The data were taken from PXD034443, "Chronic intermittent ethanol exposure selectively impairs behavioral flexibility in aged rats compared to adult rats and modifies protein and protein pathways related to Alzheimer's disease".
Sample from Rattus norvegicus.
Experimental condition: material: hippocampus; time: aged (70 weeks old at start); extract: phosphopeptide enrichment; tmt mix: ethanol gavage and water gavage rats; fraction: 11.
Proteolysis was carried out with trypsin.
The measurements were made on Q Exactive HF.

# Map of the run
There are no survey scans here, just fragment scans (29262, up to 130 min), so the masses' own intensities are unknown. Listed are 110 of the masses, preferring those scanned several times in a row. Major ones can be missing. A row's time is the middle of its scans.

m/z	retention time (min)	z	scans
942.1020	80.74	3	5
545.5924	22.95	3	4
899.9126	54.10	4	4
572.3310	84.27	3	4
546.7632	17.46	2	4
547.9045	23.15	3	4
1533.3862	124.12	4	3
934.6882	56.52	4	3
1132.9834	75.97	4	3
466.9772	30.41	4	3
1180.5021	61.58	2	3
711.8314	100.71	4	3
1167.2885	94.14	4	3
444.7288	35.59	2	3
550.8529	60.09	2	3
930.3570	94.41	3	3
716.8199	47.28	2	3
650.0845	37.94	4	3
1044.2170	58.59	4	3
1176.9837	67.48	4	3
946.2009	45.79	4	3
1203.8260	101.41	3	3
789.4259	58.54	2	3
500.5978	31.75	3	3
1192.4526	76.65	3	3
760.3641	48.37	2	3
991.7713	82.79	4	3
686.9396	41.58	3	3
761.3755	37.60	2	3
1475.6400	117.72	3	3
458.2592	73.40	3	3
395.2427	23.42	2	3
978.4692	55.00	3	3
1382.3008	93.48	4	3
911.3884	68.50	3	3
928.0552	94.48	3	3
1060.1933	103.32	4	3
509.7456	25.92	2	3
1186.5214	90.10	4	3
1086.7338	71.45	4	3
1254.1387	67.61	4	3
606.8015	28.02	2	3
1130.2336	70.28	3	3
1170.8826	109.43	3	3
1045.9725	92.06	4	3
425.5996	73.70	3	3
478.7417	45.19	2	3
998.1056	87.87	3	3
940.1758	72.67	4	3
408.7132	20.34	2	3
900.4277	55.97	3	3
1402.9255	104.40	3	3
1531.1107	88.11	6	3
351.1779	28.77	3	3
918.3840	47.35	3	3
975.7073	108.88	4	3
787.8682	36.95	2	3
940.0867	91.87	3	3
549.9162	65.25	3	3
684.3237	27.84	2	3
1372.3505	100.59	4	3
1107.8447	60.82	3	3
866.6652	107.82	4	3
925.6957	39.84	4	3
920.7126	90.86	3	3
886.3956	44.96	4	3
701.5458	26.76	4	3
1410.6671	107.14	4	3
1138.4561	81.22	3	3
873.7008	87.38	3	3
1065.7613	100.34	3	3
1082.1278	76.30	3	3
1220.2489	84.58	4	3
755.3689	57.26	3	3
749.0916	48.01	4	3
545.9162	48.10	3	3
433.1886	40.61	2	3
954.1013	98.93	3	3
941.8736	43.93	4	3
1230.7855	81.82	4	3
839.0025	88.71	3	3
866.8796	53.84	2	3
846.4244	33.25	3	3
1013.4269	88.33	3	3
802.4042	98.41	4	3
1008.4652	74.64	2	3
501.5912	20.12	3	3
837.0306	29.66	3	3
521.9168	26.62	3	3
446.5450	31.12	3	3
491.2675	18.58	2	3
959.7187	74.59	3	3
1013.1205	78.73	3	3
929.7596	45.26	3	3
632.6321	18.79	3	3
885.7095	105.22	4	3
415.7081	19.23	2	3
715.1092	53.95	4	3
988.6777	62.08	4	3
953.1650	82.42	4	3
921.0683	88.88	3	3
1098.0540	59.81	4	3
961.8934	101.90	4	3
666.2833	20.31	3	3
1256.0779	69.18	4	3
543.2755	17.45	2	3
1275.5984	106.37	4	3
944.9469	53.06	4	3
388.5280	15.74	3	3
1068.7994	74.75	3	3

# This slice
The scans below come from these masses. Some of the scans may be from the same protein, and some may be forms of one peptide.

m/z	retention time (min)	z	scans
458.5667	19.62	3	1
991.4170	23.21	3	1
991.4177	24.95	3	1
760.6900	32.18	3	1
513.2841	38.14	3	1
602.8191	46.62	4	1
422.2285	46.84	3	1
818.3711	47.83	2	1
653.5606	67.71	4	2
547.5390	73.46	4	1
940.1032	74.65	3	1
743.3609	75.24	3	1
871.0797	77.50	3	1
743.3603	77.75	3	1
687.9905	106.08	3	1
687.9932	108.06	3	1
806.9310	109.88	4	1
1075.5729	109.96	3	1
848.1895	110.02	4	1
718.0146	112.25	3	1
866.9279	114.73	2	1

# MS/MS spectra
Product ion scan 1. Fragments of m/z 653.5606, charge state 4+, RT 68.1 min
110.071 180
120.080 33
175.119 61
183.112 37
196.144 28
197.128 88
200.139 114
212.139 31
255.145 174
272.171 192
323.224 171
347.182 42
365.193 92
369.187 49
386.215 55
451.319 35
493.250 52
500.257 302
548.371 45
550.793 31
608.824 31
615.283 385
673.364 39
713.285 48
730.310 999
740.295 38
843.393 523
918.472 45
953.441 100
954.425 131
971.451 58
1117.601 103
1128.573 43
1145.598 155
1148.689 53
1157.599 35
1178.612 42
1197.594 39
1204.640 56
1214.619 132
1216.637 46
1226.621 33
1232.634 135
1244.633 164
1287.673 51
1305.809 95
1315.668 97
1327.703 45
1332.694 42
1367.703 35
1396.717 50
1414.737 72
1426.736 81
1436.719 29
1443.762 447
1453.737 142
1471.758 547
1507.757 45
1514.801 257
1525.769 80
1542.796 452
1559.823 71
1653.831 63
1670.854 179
Candidate: [+304.2071]-NLHQSNFSLS[+79.9663]GAQIDDNNPR, 0.95
Protein: Dihydropyrimidinase-related protein 1 (Crmp1, Q62950)
Interpreted peaks: 175.12 (y1+); 272.17 (y2+); 386.22 (y3+); 500.26 (y4+); 615.28 (y5+); 730.31 (y6+); 843.39 (y7+); 971.45 (y8+); 1145.60 (b7+); 1232.63 (b8+); 673.36 (b9++); 255.15 (y2-NH3+); 369.19 (y3-NH3+); 713.29 (y6-NH3+); 953.44 (y8-H2O+); 954.43 (y8-NH3+); 1128.57 (b7-NH3+); 1214.62 (b8-H2O+); 1327.70 (b9-H2O+); 1414.74 (b10-H3PO4+); 1471.76 (b11-H3PO4+); 1542.80 (b12-H3PO4+); 1670.85 (b13-H3PO4+); 1117.60 (a7+); 1204.64 (a8+); 110.07 (immonium H); 120.08 (immonium F)

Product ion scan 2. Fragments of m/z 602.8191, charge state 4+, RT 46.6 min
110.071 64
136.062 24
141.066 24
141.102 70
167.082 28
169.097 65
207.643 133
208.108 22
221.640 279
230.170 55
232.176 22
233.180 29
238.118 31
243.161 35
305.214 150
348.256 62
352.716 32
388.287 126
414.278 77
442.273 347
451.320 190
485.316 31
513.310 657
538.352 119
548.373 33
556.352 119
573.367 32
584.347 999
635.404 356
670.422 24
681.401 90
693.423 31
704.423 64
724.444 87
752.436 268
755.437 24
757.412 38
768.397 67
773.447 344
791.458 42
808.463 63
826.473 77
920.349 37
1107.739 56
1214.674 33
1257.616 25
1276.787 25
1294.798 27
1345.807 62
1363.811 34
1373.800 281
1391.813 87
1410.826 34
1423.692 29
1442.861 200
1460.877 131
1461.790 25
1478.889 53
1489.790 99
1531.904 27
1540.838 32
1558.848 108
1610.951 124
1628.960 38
Candidate: [+304.2071]-HAAPAPS[+79.9663]AK[+304.2071]SS[+79.9663]PSK[+304.2071], 0.95
Protein: Dihydropyrimidinase-related protein 1 (Crmp1, Q62950)
Interpreted peaks: 451.32 (y1+); 538.35 (y2+); 635.40 (y3+); 442.27 (b1+); 221.64 (b1++); 513.31 (b2+); 584.35 (b3+); 681.40 (b4+); 752.44 (b5+); 704.42 (y4-H3PO4+); 352.72 (y4-H3PO4++); 791.46 (y5-H3PO4+); 1294.80 (y7-H3PO4+); 1461.79 (y8-H3PO4+); 1558.85 (y9-H3PO4+); 414.28 (a1+); 485.32 (a2+); 556.35 (a3+); 724.44 (a5+); 141.10 (AP-CO internal); 169.10 (AP internal); 768.40 (PS[+79.9663]AK[+304.2071] internal); 110.07 (immonium H); 305.21 (intact tag)

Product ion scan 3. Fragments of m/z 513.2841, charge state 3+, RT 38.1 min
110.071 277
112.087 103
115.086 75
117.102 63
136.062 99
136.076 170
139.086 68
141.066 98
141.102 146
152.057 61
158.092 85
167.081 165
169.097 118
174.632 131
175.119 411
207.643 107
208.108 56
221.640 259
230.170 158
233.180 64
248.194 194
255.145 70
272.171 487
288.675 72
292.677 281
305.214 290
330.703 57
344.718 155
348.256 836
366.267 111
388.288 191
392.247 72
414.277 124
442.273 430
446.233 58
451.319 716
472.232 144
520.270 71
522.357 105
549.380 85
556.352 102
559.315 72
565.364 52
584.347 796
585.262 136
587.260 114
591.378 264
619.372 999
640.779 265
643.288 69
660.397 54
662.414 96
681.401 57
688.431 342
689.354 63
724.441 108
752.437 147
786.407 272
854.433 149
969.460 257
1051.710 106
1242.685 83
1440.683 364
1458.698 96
Relative to scan 2, the neutral mass is about 870.42 Da lighter. The peaks in common include that scan's b1+, b1++, b3+, b4+, b5+ and y1+.
Candidate: [+304.2071]-HAAPAPS[+79.9663]AK[+304.2071], 0.99
Protein: Dihydropyrimidinase-related protein 1 (Crmp1, Q62950)
Interpreted peaks: 451.32 (y1+); 522.36 (y2+); 689.35 (y3+); 786.41 (y4+); 442.27 (b1+); 221.64 (b1++); 584.35 (b3+); 292.68 (b3++); 681.40 (b4+); 752.44 (b5+); 591.38 (y3-H3PO4+); 688.43 (y4-H3PO4+); 344.72 (y4-H3PO4++); 414.28 (a1+); 556.35 (a3+); 724.44 (a5+); 110.07 (immonium H); 305.21 (intact tag)

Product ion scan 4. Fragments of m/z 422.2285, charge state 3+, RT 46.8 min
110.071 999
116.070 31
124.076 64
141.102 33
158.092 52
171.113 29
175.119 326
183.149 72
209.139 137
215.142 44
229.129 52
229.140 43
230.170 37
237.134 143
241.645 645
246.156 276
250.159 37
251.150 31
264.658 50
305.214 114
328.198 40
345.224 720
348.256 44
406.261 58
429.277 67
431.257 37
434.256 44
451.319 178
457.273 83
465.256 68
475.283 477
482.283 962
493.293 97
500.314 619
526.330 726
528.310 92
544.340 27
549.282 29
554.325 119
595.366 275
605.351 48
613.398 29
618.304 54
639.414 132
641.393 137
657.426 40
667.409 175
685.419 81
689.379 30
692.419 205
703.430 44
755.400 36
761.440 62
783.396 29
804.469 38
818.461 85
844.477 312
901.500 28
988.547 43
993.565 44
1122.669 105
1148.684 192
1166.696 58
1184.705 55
Candidate: [+304.2071]-TS[+79.9663]PLHVAR, 0.99
Protein: DENN domain containing 4C (Dennd4c, A0ABK0L1E9)
Interpreted peaks: 175.12 (y1+); 246.16 (y2+); 345.22 (y3+); 482.28 (y4+); 241.65 (y4++); 595.37 (y5+); 692.42 (y6+); 406.26 (b1+); 783.40 (b4+); 158.09 (y1-NH3+); 229.13 (y2-NH3+); 328.20 (y3-NH3+); 465.26 (y4-NH3+); 761.44 (y7-H3PO4+); 475.28 (b2-H3PO4+); 685.42 (b4-H3PO4+); 755.40 (a4+); 171.11 (VA internal); 209.14 (HV-CO internal); 237.13 (HV internal); 251.15 (LH internal); 110.07 (immonium H); 305.21 (intact tag)

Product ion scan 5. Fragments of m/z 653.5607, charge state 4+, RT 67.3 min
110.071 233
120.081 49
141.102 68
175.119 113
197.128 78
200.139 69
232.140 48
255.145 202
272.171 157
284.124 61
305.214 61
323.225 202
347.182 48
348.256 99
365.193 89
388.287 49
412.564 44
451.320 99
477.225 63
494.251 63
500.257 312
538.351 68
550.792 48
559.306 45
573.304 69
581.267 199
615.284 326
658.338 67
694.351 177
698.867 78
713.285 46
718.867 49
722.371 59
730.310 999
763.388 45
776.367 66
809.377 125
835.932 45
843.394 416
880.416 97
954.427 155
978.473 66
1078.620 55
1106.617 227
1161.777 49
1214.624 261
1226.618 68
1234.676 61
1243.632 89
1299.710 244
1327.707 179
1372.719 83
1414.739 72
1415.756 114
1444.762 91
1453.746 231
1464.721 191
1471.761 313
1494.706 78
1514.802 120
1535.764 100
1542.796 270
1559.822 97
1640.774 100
The same precursor as scan 1. A modification may sit on another residue here, which would move the fragments between the two sites. The peaks in common include that scan's y1+, y2+, y4+, y5+, y6+ and y7+.
Candidate: [+304.2071]-NLHQSNFS[+79.9663]LSGAQIDDNNPR, 0.65; alternatively [+304.2071]-NLHQSNFSLS[+79.9663]GAQIDDNNPR, 0.20; alternatively [+304.2071]-NLHQS[+79.9663]NFSLSGAQIDDNNPR, 0.10
Positional isomers that this scan does not fully resolve.
Protein: Dihydropyrimidinase-related protein 1 (Crmp1, Q62950)
Interpreted peaks (best match): 175.12 (y1+); 272.17 (y2+); 500.26 (y4+); 615.28 (y5+); 730.31 (y6+); 843.39 (y7+); 573.30 (b7++); 1640.77 (b12+); 255.15 (y2-NH3+); 713.29 (y6-NH3+); 954.43 (y8-NH3+); 477.23 (y8-H2O++); 1214.62 (b8-H3PO4+); 1327.71 (b9-H3PO4+); 1414.74 (b10-H3PO4+); 1494.71 (b10-H2O+); 1471.76 (b11-H3PO4+); 776.37 (b11-H2O++); 1542.80 (b12-H3PO4+); 835.93 (b13-H3PO4++); 110.07 (immonium H); 120.08 (immonium F); 305.21 (intact tag)

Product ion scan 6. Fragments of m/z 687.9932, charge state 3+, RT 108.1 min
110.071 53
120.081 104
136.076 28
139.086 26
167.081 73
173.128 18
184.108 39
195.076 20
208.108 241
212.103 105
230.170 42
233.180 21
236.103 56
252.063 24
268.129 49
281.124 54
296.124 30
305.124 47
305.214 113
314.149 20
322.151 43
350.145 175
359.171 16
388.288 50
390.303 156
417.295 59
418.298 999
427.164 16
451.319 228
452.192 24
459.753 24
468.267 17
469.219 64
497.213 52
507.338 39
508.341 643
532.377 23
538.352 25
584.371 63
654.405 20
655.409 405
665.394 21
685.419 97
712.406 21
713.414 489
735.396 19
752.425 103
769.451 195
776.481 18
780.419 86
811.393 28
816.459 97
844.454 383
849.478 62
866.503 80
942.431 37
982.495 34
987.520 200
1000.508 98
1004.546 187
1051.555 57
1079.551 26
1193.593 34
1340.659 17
Candidate: [+304.2071]-IPS[+79.9663]EMSS[+79.9663]PNFGK[+304.2071], 0.95
Protein: Sodium-dependent neutral amino acid transporter B(0)AT2 (Slc6a15, Q08469)
Interpreted peaks: 451.32 (y1+); 508.34 (y2+); 655.41 (y3+); 769.45 (y4+); 866.50 (y5+); 418.30 (b1+); 811.39 (b4+); 942.43 (b5+); 752.43 (y4-NH3+); 849.48 (y5-NH3+); 468.27 (y6-H3PO4++); 584.37 (b3-H3PO4+); 713.41 (b4-H3PO4+); 844.45 (b5-H3PO4+); 390.30 (a1+); 184.11 (PN-CO internal); 212.10 (PN internal); 359.17 (PNF internal); 120.08 (immonium F); 305.21 (intact tag)

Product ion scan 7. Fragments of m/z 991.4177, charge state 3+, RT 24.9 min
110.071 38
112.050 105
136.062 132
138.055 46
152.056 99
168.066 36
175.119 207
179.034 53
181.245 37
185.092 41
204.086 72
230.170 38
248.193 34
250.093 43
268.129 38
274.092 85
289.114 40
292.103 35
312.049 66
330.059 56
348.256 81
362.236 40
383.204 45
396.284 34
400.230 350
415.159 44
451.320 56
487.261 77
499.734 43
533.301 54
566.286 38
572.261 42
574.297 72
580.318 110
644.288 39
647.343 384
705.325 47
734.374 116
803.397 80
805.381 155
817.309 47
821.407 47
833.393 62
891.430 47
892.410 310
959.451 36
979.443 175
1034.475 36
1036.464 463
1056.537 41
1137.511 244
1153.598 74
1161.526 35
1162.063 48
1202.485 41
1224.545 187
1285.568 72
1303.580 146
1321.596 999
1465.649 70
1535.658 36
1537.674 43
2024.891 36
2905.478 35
Candidate: [+304.2071]-GGGGNSSS[+79.9663]SGSGSGSGSPSTGSSGSSSSPGAR, 0.40; alternatively [+304.2071]-GGGGNSSSS[+79.9663]GSGSGSGSPSTGSSGSSSSPGAR, 0.35; alternatively [+304.2071]-GGGGNSSSSGS[+79.9663]GSGSGSPSTGSSGSSSSPGAR, 0.15; alternatively [+304.2071]-GGGGNSSSSGSGS[+79.9663]GSGSPSTGSSGSSSSPGAR, 0.05
Positional isomers that this scan does not fully resolve.
Protein: Aspartate-beta-hydroxylase (Asph, A0ABK0M848)
Interpreted peaks (best match): 175.12 (y1+); 400.23 (y4+); 487.26 (y5+); 574.30 (y6+); 805.38 (y9+); 892.41 (y10+); 979.44 (y11+); 1036.46 (y12+); 1137.51 (y13+); 1224.55 (y14+); 1321.60 (y15+); 1465.65 (y17+); 362.24 (b1+); 533.30 (b4+); 647.34 (b5+); 734.37 (b6+); 821.41 (b7+); 383.20 (y4-NH3+); 1303.58 (y15-H2O+); 1535.66 (y18-NH3+); 803.40 (b7-H2O+); 1034.48 (b10-H3PO4+); 185.09 (SP internal); 289.11 (NSS internal)

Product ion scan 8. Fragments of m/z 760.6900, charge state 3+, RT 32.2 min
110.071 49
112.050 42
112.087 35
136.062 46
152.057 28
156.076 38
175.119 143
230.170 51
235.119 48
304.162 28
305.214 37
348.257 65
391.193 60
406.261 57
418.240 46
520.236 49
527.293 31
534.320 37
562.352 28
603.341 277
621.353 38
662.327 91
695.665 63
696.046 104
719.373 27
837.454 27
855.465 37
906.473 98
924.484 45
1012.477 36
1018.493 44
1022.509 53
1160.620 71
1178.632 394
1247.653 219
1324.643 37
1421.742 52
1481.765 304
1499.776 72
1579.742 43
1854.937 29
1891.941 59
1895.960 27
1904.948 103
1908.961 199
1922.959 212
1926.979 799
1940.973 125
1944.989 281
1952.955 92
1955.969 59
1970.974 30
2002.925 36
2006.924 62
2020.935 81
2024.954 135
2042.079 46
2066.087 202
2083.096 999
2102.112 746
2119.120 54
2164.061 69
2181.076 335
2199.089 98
Candidate: [+304.2071]-TQS[+79.9663]PHS[+79.9663]PK[+304.2071]EESER, 0.99
Protein: Rho GTPase-activating protein 21 (Arhgap21, A0A8I6GDA1)
Interpreted peaks: 175.12 (y1+); 304.16 (y2+); 391.19 (y3+); 520.24 (y4+); 1178.63 (y7+); 1579.74 (y10+); 406.26 (b1+); 534.32 (b2+); 1160.62 (y7-H2O+); 1247.65 (y8-H3PO4+); 1481.77 (y10-H3PO4+); 603.34 (b3-H3PO4+); 837.45 (b5-H3PO4+); 110.07 (immonium H); 112.09 (immonium R-NH3); 305.21 (intact tag)

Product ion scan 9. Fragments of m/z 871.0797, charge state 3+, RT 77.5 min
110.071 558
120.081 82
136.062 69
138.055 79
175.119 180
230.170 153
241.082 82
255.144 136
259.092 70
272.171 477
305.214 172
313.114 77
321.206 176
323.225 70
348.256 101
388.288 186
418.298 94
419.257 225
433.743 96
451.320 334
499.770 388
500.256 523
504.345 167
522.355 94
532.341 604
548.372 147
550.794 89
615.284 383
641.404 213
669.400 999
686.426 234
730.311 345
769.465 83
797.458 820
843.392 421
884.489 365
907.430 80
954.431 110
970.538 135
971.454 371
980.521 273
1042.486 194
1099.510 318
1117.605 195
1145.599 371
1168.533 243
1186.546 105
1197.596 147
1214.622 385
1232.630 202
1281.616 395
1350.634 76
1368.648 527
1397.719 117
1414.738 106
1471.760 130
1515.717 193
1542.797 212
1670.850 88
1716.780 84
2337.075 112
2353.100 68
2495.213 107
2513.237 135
The same neutral mass as scan 1, in a different charge state, but 9 min later. Recurring here: that scan's b8+, y1+, y2+, y4+, y5+, y6+, y7+ and y8+.
Candidate: [+304.2071]-NLHQSNFSLS[+79.9663]GAQIDDNNPR, 0.99
Protein: Dihydropyrimidinase-related protein 1 (Crmp1, Q62950)
Interpreted peaks: 175.12 (y1+); 272.17 (y2+); 500.26 (y4+); 615.28 (y5+); 730.31 (y6+); 843.39 (y7+); 971.45 (y8+); 1042.49 (y9+); 1099.51 (y10+); 419.26 (b1+); 532.34 (b2+); 669.40 (b3+); 797.46 (b4+); 884.49 (b5+); 499.77 (b6++); 1145.60 (b7+); 1232.63 (b8+); 255.14 (y2-NH3+); 954.43 (y8-NH3+); 1168.53 (y11-H3PO4+); 1281.62 (y12-H3PO4+); 1368.65 (y13-H3PO4+); 1515.72 (y14-H3PO4+); 1716.78 (y16-H3PO4+); 433.74 (b5-H2O++); 980.52 (b6-H2O+); 1214.62 (b8-H2O+); 1414.74 (b10-H3PO4+); 1471.76 (b11-H3PO4+); 1542.80 (b12-H3PO4+); 1670.85 (b13-H3PO4+); 504.35 (a2+); 641.40 (a3+); 769.47 (a4+); 1117.61 (a7+); 110.07 (immonium H); 120.08 (immonium F); 305.21 (intact tag)

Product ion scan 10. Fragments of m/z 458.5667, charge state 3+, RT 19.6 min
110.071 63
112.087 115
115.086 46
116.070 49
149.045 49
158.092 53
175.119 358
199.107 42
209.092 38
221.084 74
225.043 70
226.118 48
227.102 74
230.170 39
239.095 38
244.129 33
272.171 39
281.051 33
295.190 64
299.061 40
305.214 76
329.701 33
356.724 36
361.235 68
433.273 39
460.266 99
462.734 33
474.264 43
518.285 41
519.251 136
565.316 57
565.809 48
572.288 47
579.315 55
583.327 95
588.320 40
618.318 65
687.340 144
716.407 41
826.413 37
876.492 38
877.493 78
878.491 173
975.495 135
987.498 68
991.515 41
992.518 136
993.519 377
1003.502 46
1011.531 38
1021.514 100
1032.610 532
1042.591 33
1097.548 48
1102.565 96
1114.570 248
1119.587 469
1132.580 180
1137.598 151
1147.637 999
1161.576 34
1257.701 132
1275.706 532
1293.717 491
Candidate: [+304.2071]-QRS[+79.9663]VSQER, 0.90
Protein: Rho GTPase-activating protein 21 (Arhgap21, A0A8I6GDA1)
Interpreted peaks: 175.12 (y1+); 519.25 (y4+); 618.32 (y5+); 433.27 (b1+); 295.19 (b2++); 158.09 (y1-NH3+); 687.34 (y6-H3PO4+); 329.70 (b3-H3PO4++); 462.73 (b5-H2O++); 112.09 (immonium R-NH3); 305.21 (intact tag)

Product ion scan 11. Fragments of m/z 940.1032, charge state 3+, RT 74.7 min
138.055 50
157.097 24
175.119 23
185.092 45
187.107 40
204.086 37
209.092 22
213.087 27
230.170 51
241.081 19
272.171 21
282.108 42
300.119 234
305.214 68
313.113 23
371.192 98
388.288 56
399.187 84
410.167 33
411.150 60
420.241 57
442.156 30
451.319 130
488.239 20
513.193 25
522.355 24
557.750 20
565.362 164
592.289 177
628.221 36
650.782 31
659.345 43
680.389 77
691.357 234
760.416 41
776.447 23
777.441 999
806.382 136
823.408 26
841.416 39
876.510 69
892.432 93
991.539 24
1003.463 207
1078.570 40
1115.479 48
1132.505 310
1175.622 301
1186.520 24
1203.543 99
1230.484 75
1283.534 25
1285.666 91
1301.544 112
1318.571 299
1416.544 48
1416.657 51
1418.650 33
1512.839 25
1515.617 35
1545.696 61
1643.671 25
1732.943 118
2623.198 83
Candidate: [+304.2071]-N[+0.9840]GDVDS[+79.9663]QEADVQPSDVPDNK[+304.2071], 0.90
Protein: Rho GTPase-activating protein 21 (Arhgap21, A0A8I6GDA1)
Interpreted peaks: 451.32 (y1+); 565.36 (y2+); 680.39 (y3+); 777.44 (y4+); 876.51 (y5+); 991.54 (y6+); 1078.57 (y7+); 1175.62 (y8+); 420.24 (b1+); 592.29 (b3+); 691.36 (b4+); 806.38 (b5+); 1230.48 (b8+); 1416.54 (b10+); 1515.62 (b11+); 1643.67 (b12+); 760.42 (y4-NH3+); 1285.67 (y9-H2O+); 1003.46 (b7-H3PO4+); 1132.51 (b8-H3PO4+); 1203.54 (b9-H3PO4+); 1318.57 (b10-H3PO4+); 1545.70 (b12-H3PO4+); 157.10 (PS-CO internal); 185.09 (PS internal); 213.09 (PD internal); 282.11 (PSD-H2O internal); 300.12 (PSD internal); 399.19 (PSDV internal); 305.21 (intact tag)

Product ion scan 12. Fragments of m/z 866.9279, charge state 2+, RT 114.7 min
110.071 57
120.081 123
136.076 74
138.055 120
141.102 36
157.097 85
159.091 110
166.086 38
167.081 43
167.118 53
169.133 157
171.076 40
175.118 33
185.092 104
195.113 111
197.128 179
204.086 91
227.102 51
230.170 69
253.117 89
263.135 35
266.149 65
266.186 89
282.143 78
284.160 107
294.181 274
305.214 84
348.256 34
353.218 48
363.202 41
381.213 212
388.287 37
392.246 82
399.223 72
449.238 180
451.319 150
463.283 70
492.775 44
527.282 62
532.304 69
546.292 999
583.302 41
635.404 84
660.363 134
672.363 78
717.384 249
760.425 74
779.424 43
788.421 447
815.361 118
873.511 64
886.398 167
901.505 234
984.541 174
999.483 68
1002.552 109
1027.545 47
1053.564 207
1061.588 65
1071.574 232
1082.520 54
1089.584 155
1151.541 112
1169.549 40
Candidate: [+304.2071]-SAS[+79.9663]QGALTSPPVSF, 0.99
Protein: Rho GTPase-activating protein 21 (Arhgap21, A0A8I6GDA1)
Interpreted peaks: 166.09 (y1+); 253.12 (y2+); 449.24 (y4+); 546.29 (y5+); 392.25 (b1+); 463.28 (b2+); 815.36 (b5+); 886.40 (b6+); 999.48 (b7+); 532.30 (b3-H3PO4+); 660.36 (b4-H3PO4+); 717.38 (b5-H3PO4+); 788.42 (b6-H3PO4+); 901.51 (b7-H3PO4+); 1002.55 (b8-H3PO4+); 1082.52 (b8-H2O+); 1089.58 (b9-H3PO4+); 1169.55 (b9-H2O+); 157.10 (SP-CO internal); 167.08 (SP-H2O internal); 167.12 (PP-CO internal); 169.13 (PV-CO internal); 185.09 (SP internal); 195.11 (PP internal); 197.13 (PV internal); 266.15 (PVS-H2O internal); 282.14 (SPP internal); 284.16 (PVS internal); 294.18 (PPV internal); 381.21 (SPPV internal); 399.22 (LTSP internal); 120.08 (immonium F); 305.21 (intact tag)

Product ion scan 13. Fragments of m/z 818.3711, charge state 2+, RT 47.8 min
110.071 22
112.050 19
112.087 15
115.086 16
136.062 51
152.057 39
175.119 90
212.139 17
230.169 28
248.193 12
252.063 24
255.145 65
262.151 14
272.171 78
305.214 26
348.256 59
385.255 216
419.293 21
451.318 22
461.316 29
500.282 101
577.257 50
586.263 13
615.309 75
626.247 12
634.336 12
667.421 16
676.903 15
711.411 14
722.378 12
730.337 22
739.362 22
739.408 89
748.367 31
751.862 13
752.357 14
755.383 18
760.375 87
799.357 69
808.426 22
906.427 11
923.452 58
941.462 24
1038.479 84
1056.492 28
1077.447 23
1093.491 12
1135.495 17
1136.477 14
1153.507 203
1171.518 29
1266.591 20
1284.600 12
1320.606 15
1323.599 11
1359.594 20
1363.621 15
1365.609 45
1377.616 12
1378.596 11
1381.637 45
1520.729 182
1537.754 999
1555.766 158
Candidate: [+304.2071]-RYDS[+79.9663]DDDLPR, 0.99
Protein: G protein-coupled receptor 137C (Gpr137c, D3ZFP1)
Interpreted peaks: 175.12 (y1+); 272.17 (y2+); 385.26 (y3+); 500.28 (y4+); 615.31 (y5+); 730.34 (y6+); 461.32 (b1+); 739.41 (b3+); 626.25 (b7++); 255.15 (y2-NH3+); 799.36 (y7-H3PO4+); 1077.45 (y9-H3PO4+); 722.38 (b3-NH3+); 808.43 (b4-H3PO4+); 923.45 (b5-H3PO4+); 1038.48 (b6-H3PO4+); 1153.51 (b7-H3PO4+); 577.26 (b7-H3PO4++); 1266.59 (b8-H3PO4+); 711.41 (a3+); 112.09 (immonium R-NH3); 305.21 (intact tag)

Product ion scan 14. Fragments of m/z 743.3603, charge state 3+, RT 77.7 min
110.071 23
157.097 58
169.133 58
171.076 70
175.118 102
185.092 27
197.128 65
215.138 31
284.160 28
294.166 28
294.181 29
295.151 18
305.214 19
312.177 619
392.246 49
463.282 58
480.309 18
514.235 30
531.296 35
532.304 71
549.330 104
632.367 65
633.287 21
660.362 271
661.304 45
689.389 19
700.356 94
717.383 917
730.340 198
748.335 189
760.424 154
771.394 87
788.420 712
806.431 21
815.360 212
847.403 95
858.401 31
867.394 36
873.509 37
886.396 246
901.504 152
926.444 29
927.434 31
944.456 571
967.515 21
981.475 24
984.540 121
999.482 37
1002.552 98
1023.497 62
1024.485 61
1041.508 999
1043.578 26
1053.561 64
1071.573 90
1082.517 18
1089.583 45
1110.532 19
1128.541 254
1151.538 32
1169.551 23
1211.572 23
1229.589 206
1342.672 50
Relative to scan 12, this peptide measures about 495.22 Da heavier. Shared peaks include that scan's b1+, b2+, b5+, b6+ and b7+. Shifted by that mass: scan 12's y1+ to 661.30 (y5+ here), y2+ to 748.34 (y6+ here), y4+ to 944.46 (y8+ here), y5+ to 1041.51 (y9+ here).
Candidate: [+304.2071]-SAS[+79.9663]QGALTSPPVSFSN[+0.9840]HR, 0.90
Protein: Rho GTPase-activating protein 21 (Arhgap21, A0A8I6GDA1)
Interpreted peaks: 175.12 (y1+); 312.18 (y2+); 514.24 (y4+); 661.30 (y5+); 748.34 (y6+); 847.40 (y7+); 944.46 (y8+); 1041.51 (y9+); 1128.54 (y10+); 1229.59 (y11+); 1342.67 (y12+); 392.25 (b1+); 463.28 (b2+); 815.36 (b5+); 886.40 (b6+); 999.48 (b7+); 294.17 (y2-H2O+); 295.15 (y2-NH3+); 926.44 (y8-H2O+); 927.43 (y8-NH3+); 1023.50 (y9-H2O+); 1024.49 (y9-NH3+); 1110.53 (y10-H2O+); 1211.57 (y11-H2O+); 532.30 (b3-H3PO4+); 660.36 (b4-H3PO4+); 717.38 (b5-H3PO4+); 788.42 (b6-H3PO4+); 901.50 (b7-H3PO4+); 981.48 (b7-H2O+); 1002.55 (b8-H3PO4+); 1082.52 (b8-H2O+); 1089.58 (b9-H3PO4+); 1169.55 (b9-H2O+); 858.40 (a6+); 157.10 (SP-CO internal); 169.13 (PV-CO internal); 185.09 (SP internal); 197.13 (PV internal); 215.14 (LT internal); 284.16 (PVS internal); 294.18 (PPV internal); 633.29 (PVSFSN[+0.9840] internal); 110.07 (immonium H); 305.21 (intact tag)

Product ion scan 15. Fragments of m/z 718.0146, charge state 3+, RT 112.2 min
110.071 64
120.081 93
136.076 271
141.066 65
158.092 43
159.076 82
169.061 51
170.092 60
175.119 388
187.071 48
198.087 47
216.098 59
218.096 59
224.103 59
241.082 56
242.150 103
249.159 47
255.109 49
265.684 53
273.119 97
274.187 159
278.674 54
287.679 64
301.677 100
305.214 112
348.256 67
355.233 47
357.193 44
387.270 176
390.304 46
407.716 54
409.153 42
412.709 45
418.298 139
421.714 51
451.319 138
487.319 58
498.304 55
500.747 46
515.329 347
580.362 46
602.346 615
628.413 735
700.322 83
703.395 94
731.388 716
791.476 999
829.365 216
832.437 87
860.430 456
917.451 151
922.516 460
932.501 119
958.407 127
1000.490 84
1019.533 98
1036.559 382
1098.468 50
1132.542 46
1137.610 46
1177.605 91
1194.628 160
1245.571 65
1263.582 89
Candidate: [+304.2071]-LS[+79.9663]DEEGTNMYLQLVR, 0.99
Protein: N-terminal EF-hand calcium-binding protein 2 (Necab2, F1LQY6)
Interpreted peaks: 175.12 (y1+); 274.19 (y2+); 387.27 (y3+); 515.33 (y4+); 628.41 (y5+); 791.48 (y6+); 922.52 (y7+); 1036.56 (y8+); 1137.61 (y9+); 1194.63 (y10+); 418.30 (b1+); 700.32 (b3+); 829.37 (b4+); 958.41 (b5+); 158.09 (y1-NH3+); 498.30 (y4-NH3+); 1019.53 (y8-NH3+); 1177.61 (y10-NH3+); 487.32 (b2-H3PO4+); 602.35 (b3-H3PO4+); 731.39 (b4-H3PO4+); 860.43 (b5-H3PO4+); 917.45 (b6-H3PO4+); 1098.47 (b7-H2O+); 1132.54 (b8-H3PO4+); 1263.58 (b9-H3PO4+); 390.30 (a1+); 141.07 (GT-H2O internal); 159.08 (GT internal); 169.06 (EG-H2O internal); 187.07 (EG internal); 198.09 (TN-H2O internal); 216.10 (TN internal); 242.15 (LQ internal); 255.11 (GTN-H2O internal); 273.12 (GTN internal); 355.23 (LQL internal); 409.15 (NMY internal); 136.08 (immonium Y); 305.21 (intact tag)

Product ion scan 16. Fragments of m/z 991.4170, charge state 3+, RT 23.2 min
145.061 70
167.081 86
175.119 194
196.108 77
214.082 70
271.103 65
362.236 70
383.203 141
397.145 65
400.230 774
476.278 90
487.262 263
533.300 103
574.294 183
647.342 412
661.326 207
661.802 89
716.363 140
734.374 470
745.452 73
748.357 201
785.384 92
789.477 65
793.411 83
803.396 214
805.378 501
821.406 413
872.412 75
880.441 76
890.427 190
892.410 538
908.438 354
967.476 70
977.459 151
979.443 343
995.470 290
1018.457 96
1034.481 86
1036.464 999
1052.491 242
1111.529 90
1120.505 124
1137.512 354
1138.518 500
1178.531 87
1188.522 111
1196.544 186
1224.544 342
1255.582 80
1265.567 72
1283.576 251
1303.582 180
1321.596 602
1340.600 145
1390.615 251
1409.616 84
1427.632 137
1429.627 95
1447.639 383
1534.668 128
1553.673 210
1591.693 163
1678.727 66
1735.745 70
Candidate: [+304.2071]-GGGGNSSSSGSGSGSGS[+79.9663]PSTGSSGSSSSPGAR, 0.98
Protein: Aspartate-beta-hydroxylase (Asph, A0ABK0M848)
Interpreted peaks: 175.12 (y1+); 400.23 (y4+); 487.26 (y5+); 574.29 (y6+); 661.33 (y7+); 748.36 (y8+); 805.38 (y9+); 892.41 (y10+); 979.44 (y11+); 1036.46 (y12+); 1137.51 (y13+); 1224.54 (y14+); 1321.60 (y15+); 362.24 (b1+); 476.28 (b3+); 533.30 (b4+); 647.34 (b5+); 734.37 (b6+); 821.41 (b7+); 908.44 (b8+); 995.47 (b9+); 1052.49 (b10+); 1196.54 (b12+); 1283.58 (b13+); 1340.60 (b14+); 1427.63 (b15+); 383.20 (y4-NH3+); 1018.46 (y12-H2O+); 1303.58 (y15-H2O+); 1390.62 (y16-H3PO4+); 1447.64 (y17-H3PO4+); 1534.67 (y18-H3PO4+); 1591.69 (y19-H3PO4+); 1678.73 (y20-H3PO4+); 1735.75 (y21-H3PO4+); 716.36 (b6-H2O+); 803.40 (b7-H2O+); 890.43 (b8-H2O+); 977.46 (b9-H2O+); 1034.48 (b10-H2O+); 1178.53 (b12-H2O+); 1265.57 (b13-H2O+); 1409.62 (b15-H2O+); 1553.67 (b17-H3PO4+); 793.41 (a7+); 880.44 (a8+); 967.48 (a9+); 1255.58 (a13+); 145.06 (SG internal); 1138.52 (y13+ iso1)

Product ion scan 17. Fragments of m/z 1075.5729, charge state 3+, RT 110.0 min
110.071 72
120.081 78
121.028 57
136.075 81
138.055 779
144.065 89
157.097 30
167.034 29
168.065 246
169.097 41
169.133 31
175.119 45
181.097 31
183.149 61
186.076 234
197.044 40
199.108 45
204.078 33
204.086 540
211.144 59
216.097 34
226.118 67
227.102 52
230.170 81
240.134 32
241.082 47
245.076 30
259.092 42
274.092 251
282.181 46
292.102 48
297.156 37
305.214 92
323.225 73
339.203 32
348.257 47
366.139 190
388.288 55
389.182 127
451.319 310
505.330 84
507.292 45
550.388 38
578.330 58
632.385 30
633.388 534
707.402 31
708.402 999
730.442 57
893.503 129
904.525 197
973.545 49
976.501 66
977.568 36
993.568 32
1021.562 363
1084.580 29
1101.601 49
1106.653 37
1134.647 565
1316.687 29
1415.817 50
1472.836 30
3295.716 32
Candidate: [+304.2071]-SIQPYQIPLAGPAAVTNQS[+79.9663]PVPC[+57.0215]K[+304.2071], 0.99
Protein: Regulator of MON1-CCZ1 complex (Rmc1, Q5PPI8)
Interpreted peaks: 451.32 (y1+); 708.40 (y3+); 904.53 (y5+); 505.33 (b2+); 633.39 (b3+); 730.44 (b4+); 893.50 (b5+); 1021.56 (b6+); 1134.65 (b7+); 1415.82 (b10+); 1472.84 (b11+); 973.55 (y6-H3PO4+); 1101.60 (y7-H3PO4+); 1316.69 (y9-H3PO4+); 993.57 (a6+); 1106.65 (a7+); 169.10 (PA internal); 183.15 (IP-CO internal); 211.14 (IP internal); 216.10 (TN internal); 226.12 (QP internal); 240.13 (PAA internal); 282.18 (PLA internal); 297.16 (AGPA internal); 339.20 (IQP internal); 389.18 (QPY internal); 507.29 (PLAGPA internal); 136.08 (immonium Y); 305.21 (intact tag)

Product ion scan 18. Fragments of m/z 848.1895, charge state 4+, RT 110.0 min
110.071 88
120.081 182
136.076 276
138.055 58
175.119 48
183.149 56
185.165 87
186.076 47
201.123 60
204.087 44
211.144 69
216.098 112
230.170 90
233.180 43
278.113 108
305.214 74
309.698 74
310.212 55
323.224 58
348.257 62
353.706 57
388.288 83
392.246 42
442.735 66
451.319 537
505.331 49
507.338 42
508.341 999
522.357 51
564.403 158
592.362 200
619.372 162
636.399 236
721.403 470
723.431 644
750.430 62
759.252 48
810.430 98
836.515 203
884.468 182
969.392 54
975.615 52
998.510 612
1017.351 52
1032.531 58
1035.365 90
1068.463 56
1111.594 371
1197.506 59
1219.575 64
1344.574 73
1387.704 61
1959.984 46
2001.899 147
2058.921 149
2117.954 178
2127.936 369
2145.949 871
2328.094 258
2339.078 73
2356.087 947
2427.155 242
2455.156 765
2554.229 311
Candidate: [+304.2071]-STVEYNIFEGMEC[+57.0215]HGSPLVVISQGK[+304.2071], 0.99
Protein: Dihydropyrimidinase-related protein 1 (Crmp1, Q62950)
Interpreted peaks: 451.32 (y1+); 508.34 (y2+); 636.40 (y3+); 723.43 (y4+); 836.52 (y5+); 392.25 (b1+); 592.36 (b3+); 721.40 (b4+); 884.47 (b5+); 998.51 (b6+); 1111.59 (b7+); 1387.70 (b9+); 2001.90 (b14+); 2058.92 (b15+); 2145.95 (b16+); 2356.09 (b18+); 2455.16 (b19+); 2554.23 (b20+); 619.37 (y3-NH3+); 353.71 (y4-NH3++); 2127.94 (b16-H2O+); 2339.08 (b18-NH3+); 1219.58 (b19-NH3++); 2117.95 (a16+); 2328.09 (a18+); 2427.16 (a19+); 183.15 (PL-CO internal); 201.12 (TV internal); 211.14 (PL internal); 216.10 (SQ internal); 278.11 (YN internal); 310.21 (PLV internal); 110.07 (immonium H); 120.08 (immonium F); 136.08 (immonium Y); 305.21 (intact tag)

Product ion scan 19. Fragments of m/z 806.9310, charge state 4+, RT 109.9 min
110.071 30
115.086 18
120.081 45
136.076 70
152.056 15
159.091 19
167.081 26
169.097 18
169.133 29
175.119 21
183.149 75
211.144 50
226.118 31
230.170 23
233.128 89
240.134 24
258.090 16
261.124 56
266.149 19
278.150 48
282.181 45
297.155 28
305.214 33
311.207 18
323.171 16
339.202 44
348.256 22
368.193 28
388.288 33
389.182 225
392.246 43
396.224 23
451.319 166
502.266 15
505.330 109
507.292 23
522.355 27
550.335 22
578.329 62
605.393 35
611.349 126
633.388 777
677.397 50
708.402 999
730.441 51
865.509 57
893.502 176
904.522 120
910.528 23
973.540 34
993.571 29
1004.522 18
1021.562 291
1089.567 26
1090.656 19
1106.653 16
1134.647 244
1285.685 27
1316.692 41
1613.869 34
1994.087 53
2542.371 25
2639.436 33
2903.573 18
Same neutral mass as scan 17, at another charge and at about the same time. Recurring here: scan 17's b3+, b4+, b5+, b6+, b7+, y1+, y3+ and y5+.
Candidate: [+304.2071]-SIQPYQIPLAGPAAVTNQS[+79.9663]PVPC[+57.0215]K[+304.2071], 0.95
Protein: Regulator of MON1-CCZ1 complex (Rmc1, Q5PPI8)
Interpreted peaks: 451.32 (y1+); 611.35 (y2+); 708.40 (y3+); 904.52 (y5+); 392.25 (b1+); 505.33 (b2+); 633.39 (b3+); 730.44 (b4+); 893.50 (b5+); 1021.56 (b6+); 1134.65 (b7+); 973.54 (y6-H3PO4+); 1316.69 (y9-H3PO4+); 605.39 (a3+); 865.51 (a5+); 993.57 (a6+); 1106.65 (a7+); 169.10 (PA internal); 183.15 (IP-CO internal); 211.14 (IP internal); 226.12 (QP internal); 233.13 (PY-CO internal); 240.13 (PAA internal); 258.09 (PC[+57.0215] internal); 261.12 (PY internal); 282.18 (PLA internal); 297.16 (AGPA internal); 339.20 (IQP internal); 389.18 (QPY internal); 502.27 (IQPY internal); 507.29 (PLAGPA internal); 136.08 (immonium Y); 305.21 (intact tag)

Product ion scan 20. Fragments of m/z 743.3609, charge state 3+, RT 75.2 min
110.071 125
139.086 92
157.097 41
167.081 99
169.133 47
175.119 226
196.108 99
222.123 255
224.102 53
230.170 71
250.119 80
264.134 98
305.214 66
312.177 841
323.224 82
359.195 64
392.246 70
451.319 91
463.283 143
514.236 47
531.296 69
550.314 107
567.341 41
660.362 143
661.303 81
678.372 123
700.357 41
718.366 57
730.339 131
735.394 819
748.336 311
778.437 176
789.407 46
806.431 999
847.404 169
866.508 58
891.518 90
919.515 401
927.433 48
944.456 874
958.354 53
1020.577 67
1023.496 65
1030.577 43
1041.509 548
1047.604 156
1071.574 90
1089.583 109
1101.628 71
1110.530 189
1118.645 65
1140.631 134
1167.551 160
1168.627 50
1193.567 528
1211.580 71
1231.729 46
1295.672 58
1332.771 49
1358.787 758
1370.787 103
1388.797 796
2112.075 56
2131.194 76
Same precursor as scan 14, but 3 min earlier. A modification may sit on another residue here, which would move the fragments between the two sites. Shared peaks include that scan's y1+, y2+, y4+, y5+, y6+, y7+, y8+ and y9+.
Candidate: [+304.2071]-SASQGALTS[+79.9663]PPVSFSN[+0.9840]HR, 0.90
Protein: Rho GTPase-activating protein 21 (Arhgap21, A0A8I6GDA1)
Interpreted peaks: 175.12 (y1+); 312.18 (y2+); 514.24 (y4+); 661.30 (y5+); 748.34 (y6+); 847.40 (y7+); 944.46 (y8+); 1041.51 (y9+); 392.25 (b1+); 463.28 (b2+); 550.31 (b3+); 678.37 (b4+); 735.39 (b5+); 806.43 (b6+); 919.52 (b7+); 927.43 (y8-NH3+); 1023.50 (y9-H2O+); 1110.53 (y10-H3PO4+); 1211.58 (y11-H3PO4+); 660.36 (b4-H2O+); 718.37 (b5-NH3+); 789.41 (b6-NH3+); 1089.58 (b9-H3PO4+); 778.44 (a6+); 891.52 (a7+); 110.07 (immonium H); 305.21 (intact tag)

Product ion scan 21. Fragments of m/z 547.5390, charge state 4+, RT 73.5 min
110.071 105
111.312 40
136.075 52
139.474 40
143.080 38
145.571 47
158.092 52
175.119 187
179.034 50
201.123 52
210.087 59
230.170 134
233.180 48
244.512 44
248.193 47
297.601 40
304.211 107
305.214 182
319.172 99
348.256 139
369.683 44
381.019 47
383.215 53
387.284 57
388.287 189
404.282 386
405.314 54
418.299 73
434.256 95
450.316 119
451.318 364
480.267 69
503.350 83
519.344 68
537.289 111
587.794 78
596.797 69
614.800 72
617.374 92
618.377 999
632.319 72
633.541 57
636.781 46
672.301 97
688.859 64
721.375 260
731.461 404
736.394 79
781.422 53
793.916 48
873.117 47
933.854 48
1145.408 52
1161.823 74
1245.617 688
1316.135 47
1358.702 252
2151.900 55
Candidate: [+304.2071]-VVDLLANRNS[+79.9663]PSGPAHR, 0.98
Protein: Rho GTPase-activating protein 21 (Arhgap21, A0A8I6GDA1)
Interpreted peaks: 175.12 (y1+); 383.22 (y3+); 480.27 (y4+); 537.29 (y5+); 721.38 (y7+); 636.78 (y11++); 672.30 (y12++); 404.28 (b1+); 503.35 (b2+); 618.38 (b3+); 731.46 (b4+); 158.09 (y1-NH3+); 587.79 (y11-H3PO4++); 1245.62 (y12-H3PO4+); 1358.70 (y13-H3PO4+); 736.39 (y14-H3PO4++); 793.92 (y15-H3PO4++); 110.07 (immonium H); 305.21 (intact tag)

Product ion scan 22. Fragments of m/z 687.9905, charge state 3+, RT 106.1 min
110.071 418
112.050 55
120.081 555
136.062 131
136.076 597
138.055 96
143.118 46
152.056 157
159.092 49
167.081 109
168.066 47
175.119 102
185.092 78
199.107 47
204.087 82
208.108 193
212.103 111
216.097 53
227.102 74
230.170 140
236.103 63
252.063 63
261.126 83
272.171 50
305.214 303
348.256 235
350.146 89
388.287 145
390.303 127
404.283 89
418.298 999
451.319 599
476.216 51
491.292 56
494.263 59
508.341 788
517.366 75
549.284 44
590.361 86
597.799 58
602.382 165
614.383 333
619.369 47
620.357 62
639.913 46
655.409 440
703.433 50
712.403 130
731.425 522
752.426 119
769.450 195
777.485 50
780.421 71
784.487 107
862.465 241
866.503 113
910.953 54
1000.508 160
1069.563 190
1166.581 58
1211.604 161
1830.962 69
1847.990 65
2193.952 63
The same precursor as scan 6, but 2 min earlier. A modification may sit on another residue here, which would move the fragments between the two sites. Recurring here: scan 6's b1+, y1+, y2+, y3+, y4+ and y5+.
Candidate: [+304.2071]-IPSEMS[+79.9663]S[+79.9663]PNFGK[+304.2071], 0.99
Protein: Sodium-dependent neutral amino acid transporter B(0)AT2 (Slc6a15, Q08469)
Interpreted peaks: 451.32 (y1+); 508.34 (y2+); 655.41 (y3+); 769.45 (y4+); 866.50 (y5+); 418.30 (b1+); 602.38 (b3+); 731.43 (b4+); 862.47 (b5+); 752.43 (y4-NH3+); 390.30 (a1+); 703.43 (a4+); 167.08 (PS-H2O internal); 185.09 (PS internal); 212.10 (PN internal); 120.08 (immonium F); 305.21 (intact tag)

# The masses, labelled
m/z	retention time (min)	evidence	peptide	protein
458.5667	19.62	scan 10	[+304.2071]-QRS[+79.9663]VSQER	Arhgap21
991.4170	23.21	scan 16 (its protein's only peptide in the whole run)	[+304.2071]-GGGGNSSSSGSGSGSGS[+79.9663]PSTGSSGSSSSPGAR	Asph (rests on one peptide)
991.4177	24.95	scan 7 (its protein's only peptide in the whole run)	[+304.2071]-GGGGNSSS[+79.9663]SGSGSGSGSPSTGSSGSSSSPGAR (site uncertain)	Asph (rests on one peptide)
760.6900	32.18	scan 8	[+304.2071]-TQS[+79.9663]PHS[+79.9663]PK[+304.2071]EESER	Arhgap21
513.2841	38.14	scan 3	[+304.2071]-HAAPAPS[+79.9663]AK[+304.2071]	Crmp1
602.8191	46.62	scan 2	[+304.2071]-HAAPAPS[+79.9663]AK[+304.2071]SS[+79.9663]PSK[+304.2071]	Crmp1
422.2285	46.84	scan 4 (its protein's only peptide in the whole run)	[+304.2071]-TS[+79.9663]PLHVAR	Dennd4c (rests on one peptide)
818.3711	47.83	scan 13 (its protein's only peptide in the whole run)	[+304.2071]-RYDS[+79.9663]DDDLPR	Gpr137c (rests on one peptide)
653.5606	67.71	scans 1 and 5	[+304.2071]-NLHQSNFSLS[+79.9663]GAQIDDNNPR	Crmp1
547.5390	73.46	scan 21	[+304.2071]-VVDLLANRNS[+79.9663]PSGPAHR	Arhgap21
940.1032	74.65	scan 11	[+304.2071]-N[+0.9840]GDVDS[+79.9663]QEADVQPSDVPDNK[+304.2071]	Arhgap21
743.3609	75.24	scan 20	[+304.2071]-SASQGALTS[+79.9663]PPVSFSN[+0.9840]HR	Arhgap21
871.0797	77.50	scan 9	[+304.2071]-NLHQSNFSLS[+79.9663]GAQIDDNNPR	Crmp1
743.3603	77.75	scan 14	[+304.2071]-SAS[+79.9663]QGALTSPPVSFSN[+0.9840]HR	Arhgap21
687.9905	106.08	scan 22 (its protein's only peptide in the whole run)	[+304.2071]-IPSEMS[+79.9663]S[+79.9663]PNFGK[+304.2071]	Slc6a15 (rests on one peptide)
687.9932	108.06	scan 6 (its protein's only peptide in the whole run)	[+304.2071]-IPS[+79.9663]EMSS[+79.9663]PNFGK[+304.2071]	Slc6a15 (rests on one peptide)
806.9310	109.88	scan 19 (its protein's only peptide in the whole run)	[+304.2071]-SIQPYQIPLAGPAAVTNQS[+79.9663]PVPC[+57.0215]K[+304.2071]	Rmc1 (rests on one peptide)
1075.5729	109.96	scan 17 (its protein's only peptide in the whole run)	[+304.2071]-SIQPYQIPLAGPAAVTNQS[+79.9663]PVPC[+57.0215]K[+304.2071]	Rmc1 (rests on one peptide)
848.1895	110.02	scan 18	[+304.2071]-STVEYNIFEGMEC[+57.0215]HGSPLVVISQGK[+304.2071]	Crmp1
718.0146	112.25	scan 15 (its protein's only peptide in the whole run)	[+304.2071]-LS[+79.9663]DEEGTNMYLQLVR	Necab2 (rests on one peptide)
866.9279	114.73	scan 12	[+304.2071]-SAS[+79.9663]QGALTSPPVSF	Arhgap21

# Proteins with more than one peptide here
- Scans 1, 2, 3, 5, 9 and 18: 4 peptides of Dihydropyrimidinase-related protein 1 (Crmp1, Q62950). These scans cover residues 427-451, 512-525 and 533-552 of its 572 residues.
- Scans 8, 10, 11, 12, 14, 20 and 21: 6 peptides of Rho GTPase-activating protein 21 (Arhgap21, A0A8I6GDA1). These scans cover residues 285-301, 458-465, 478-495, 716-735 and 1126-1138 of its 1981 residues.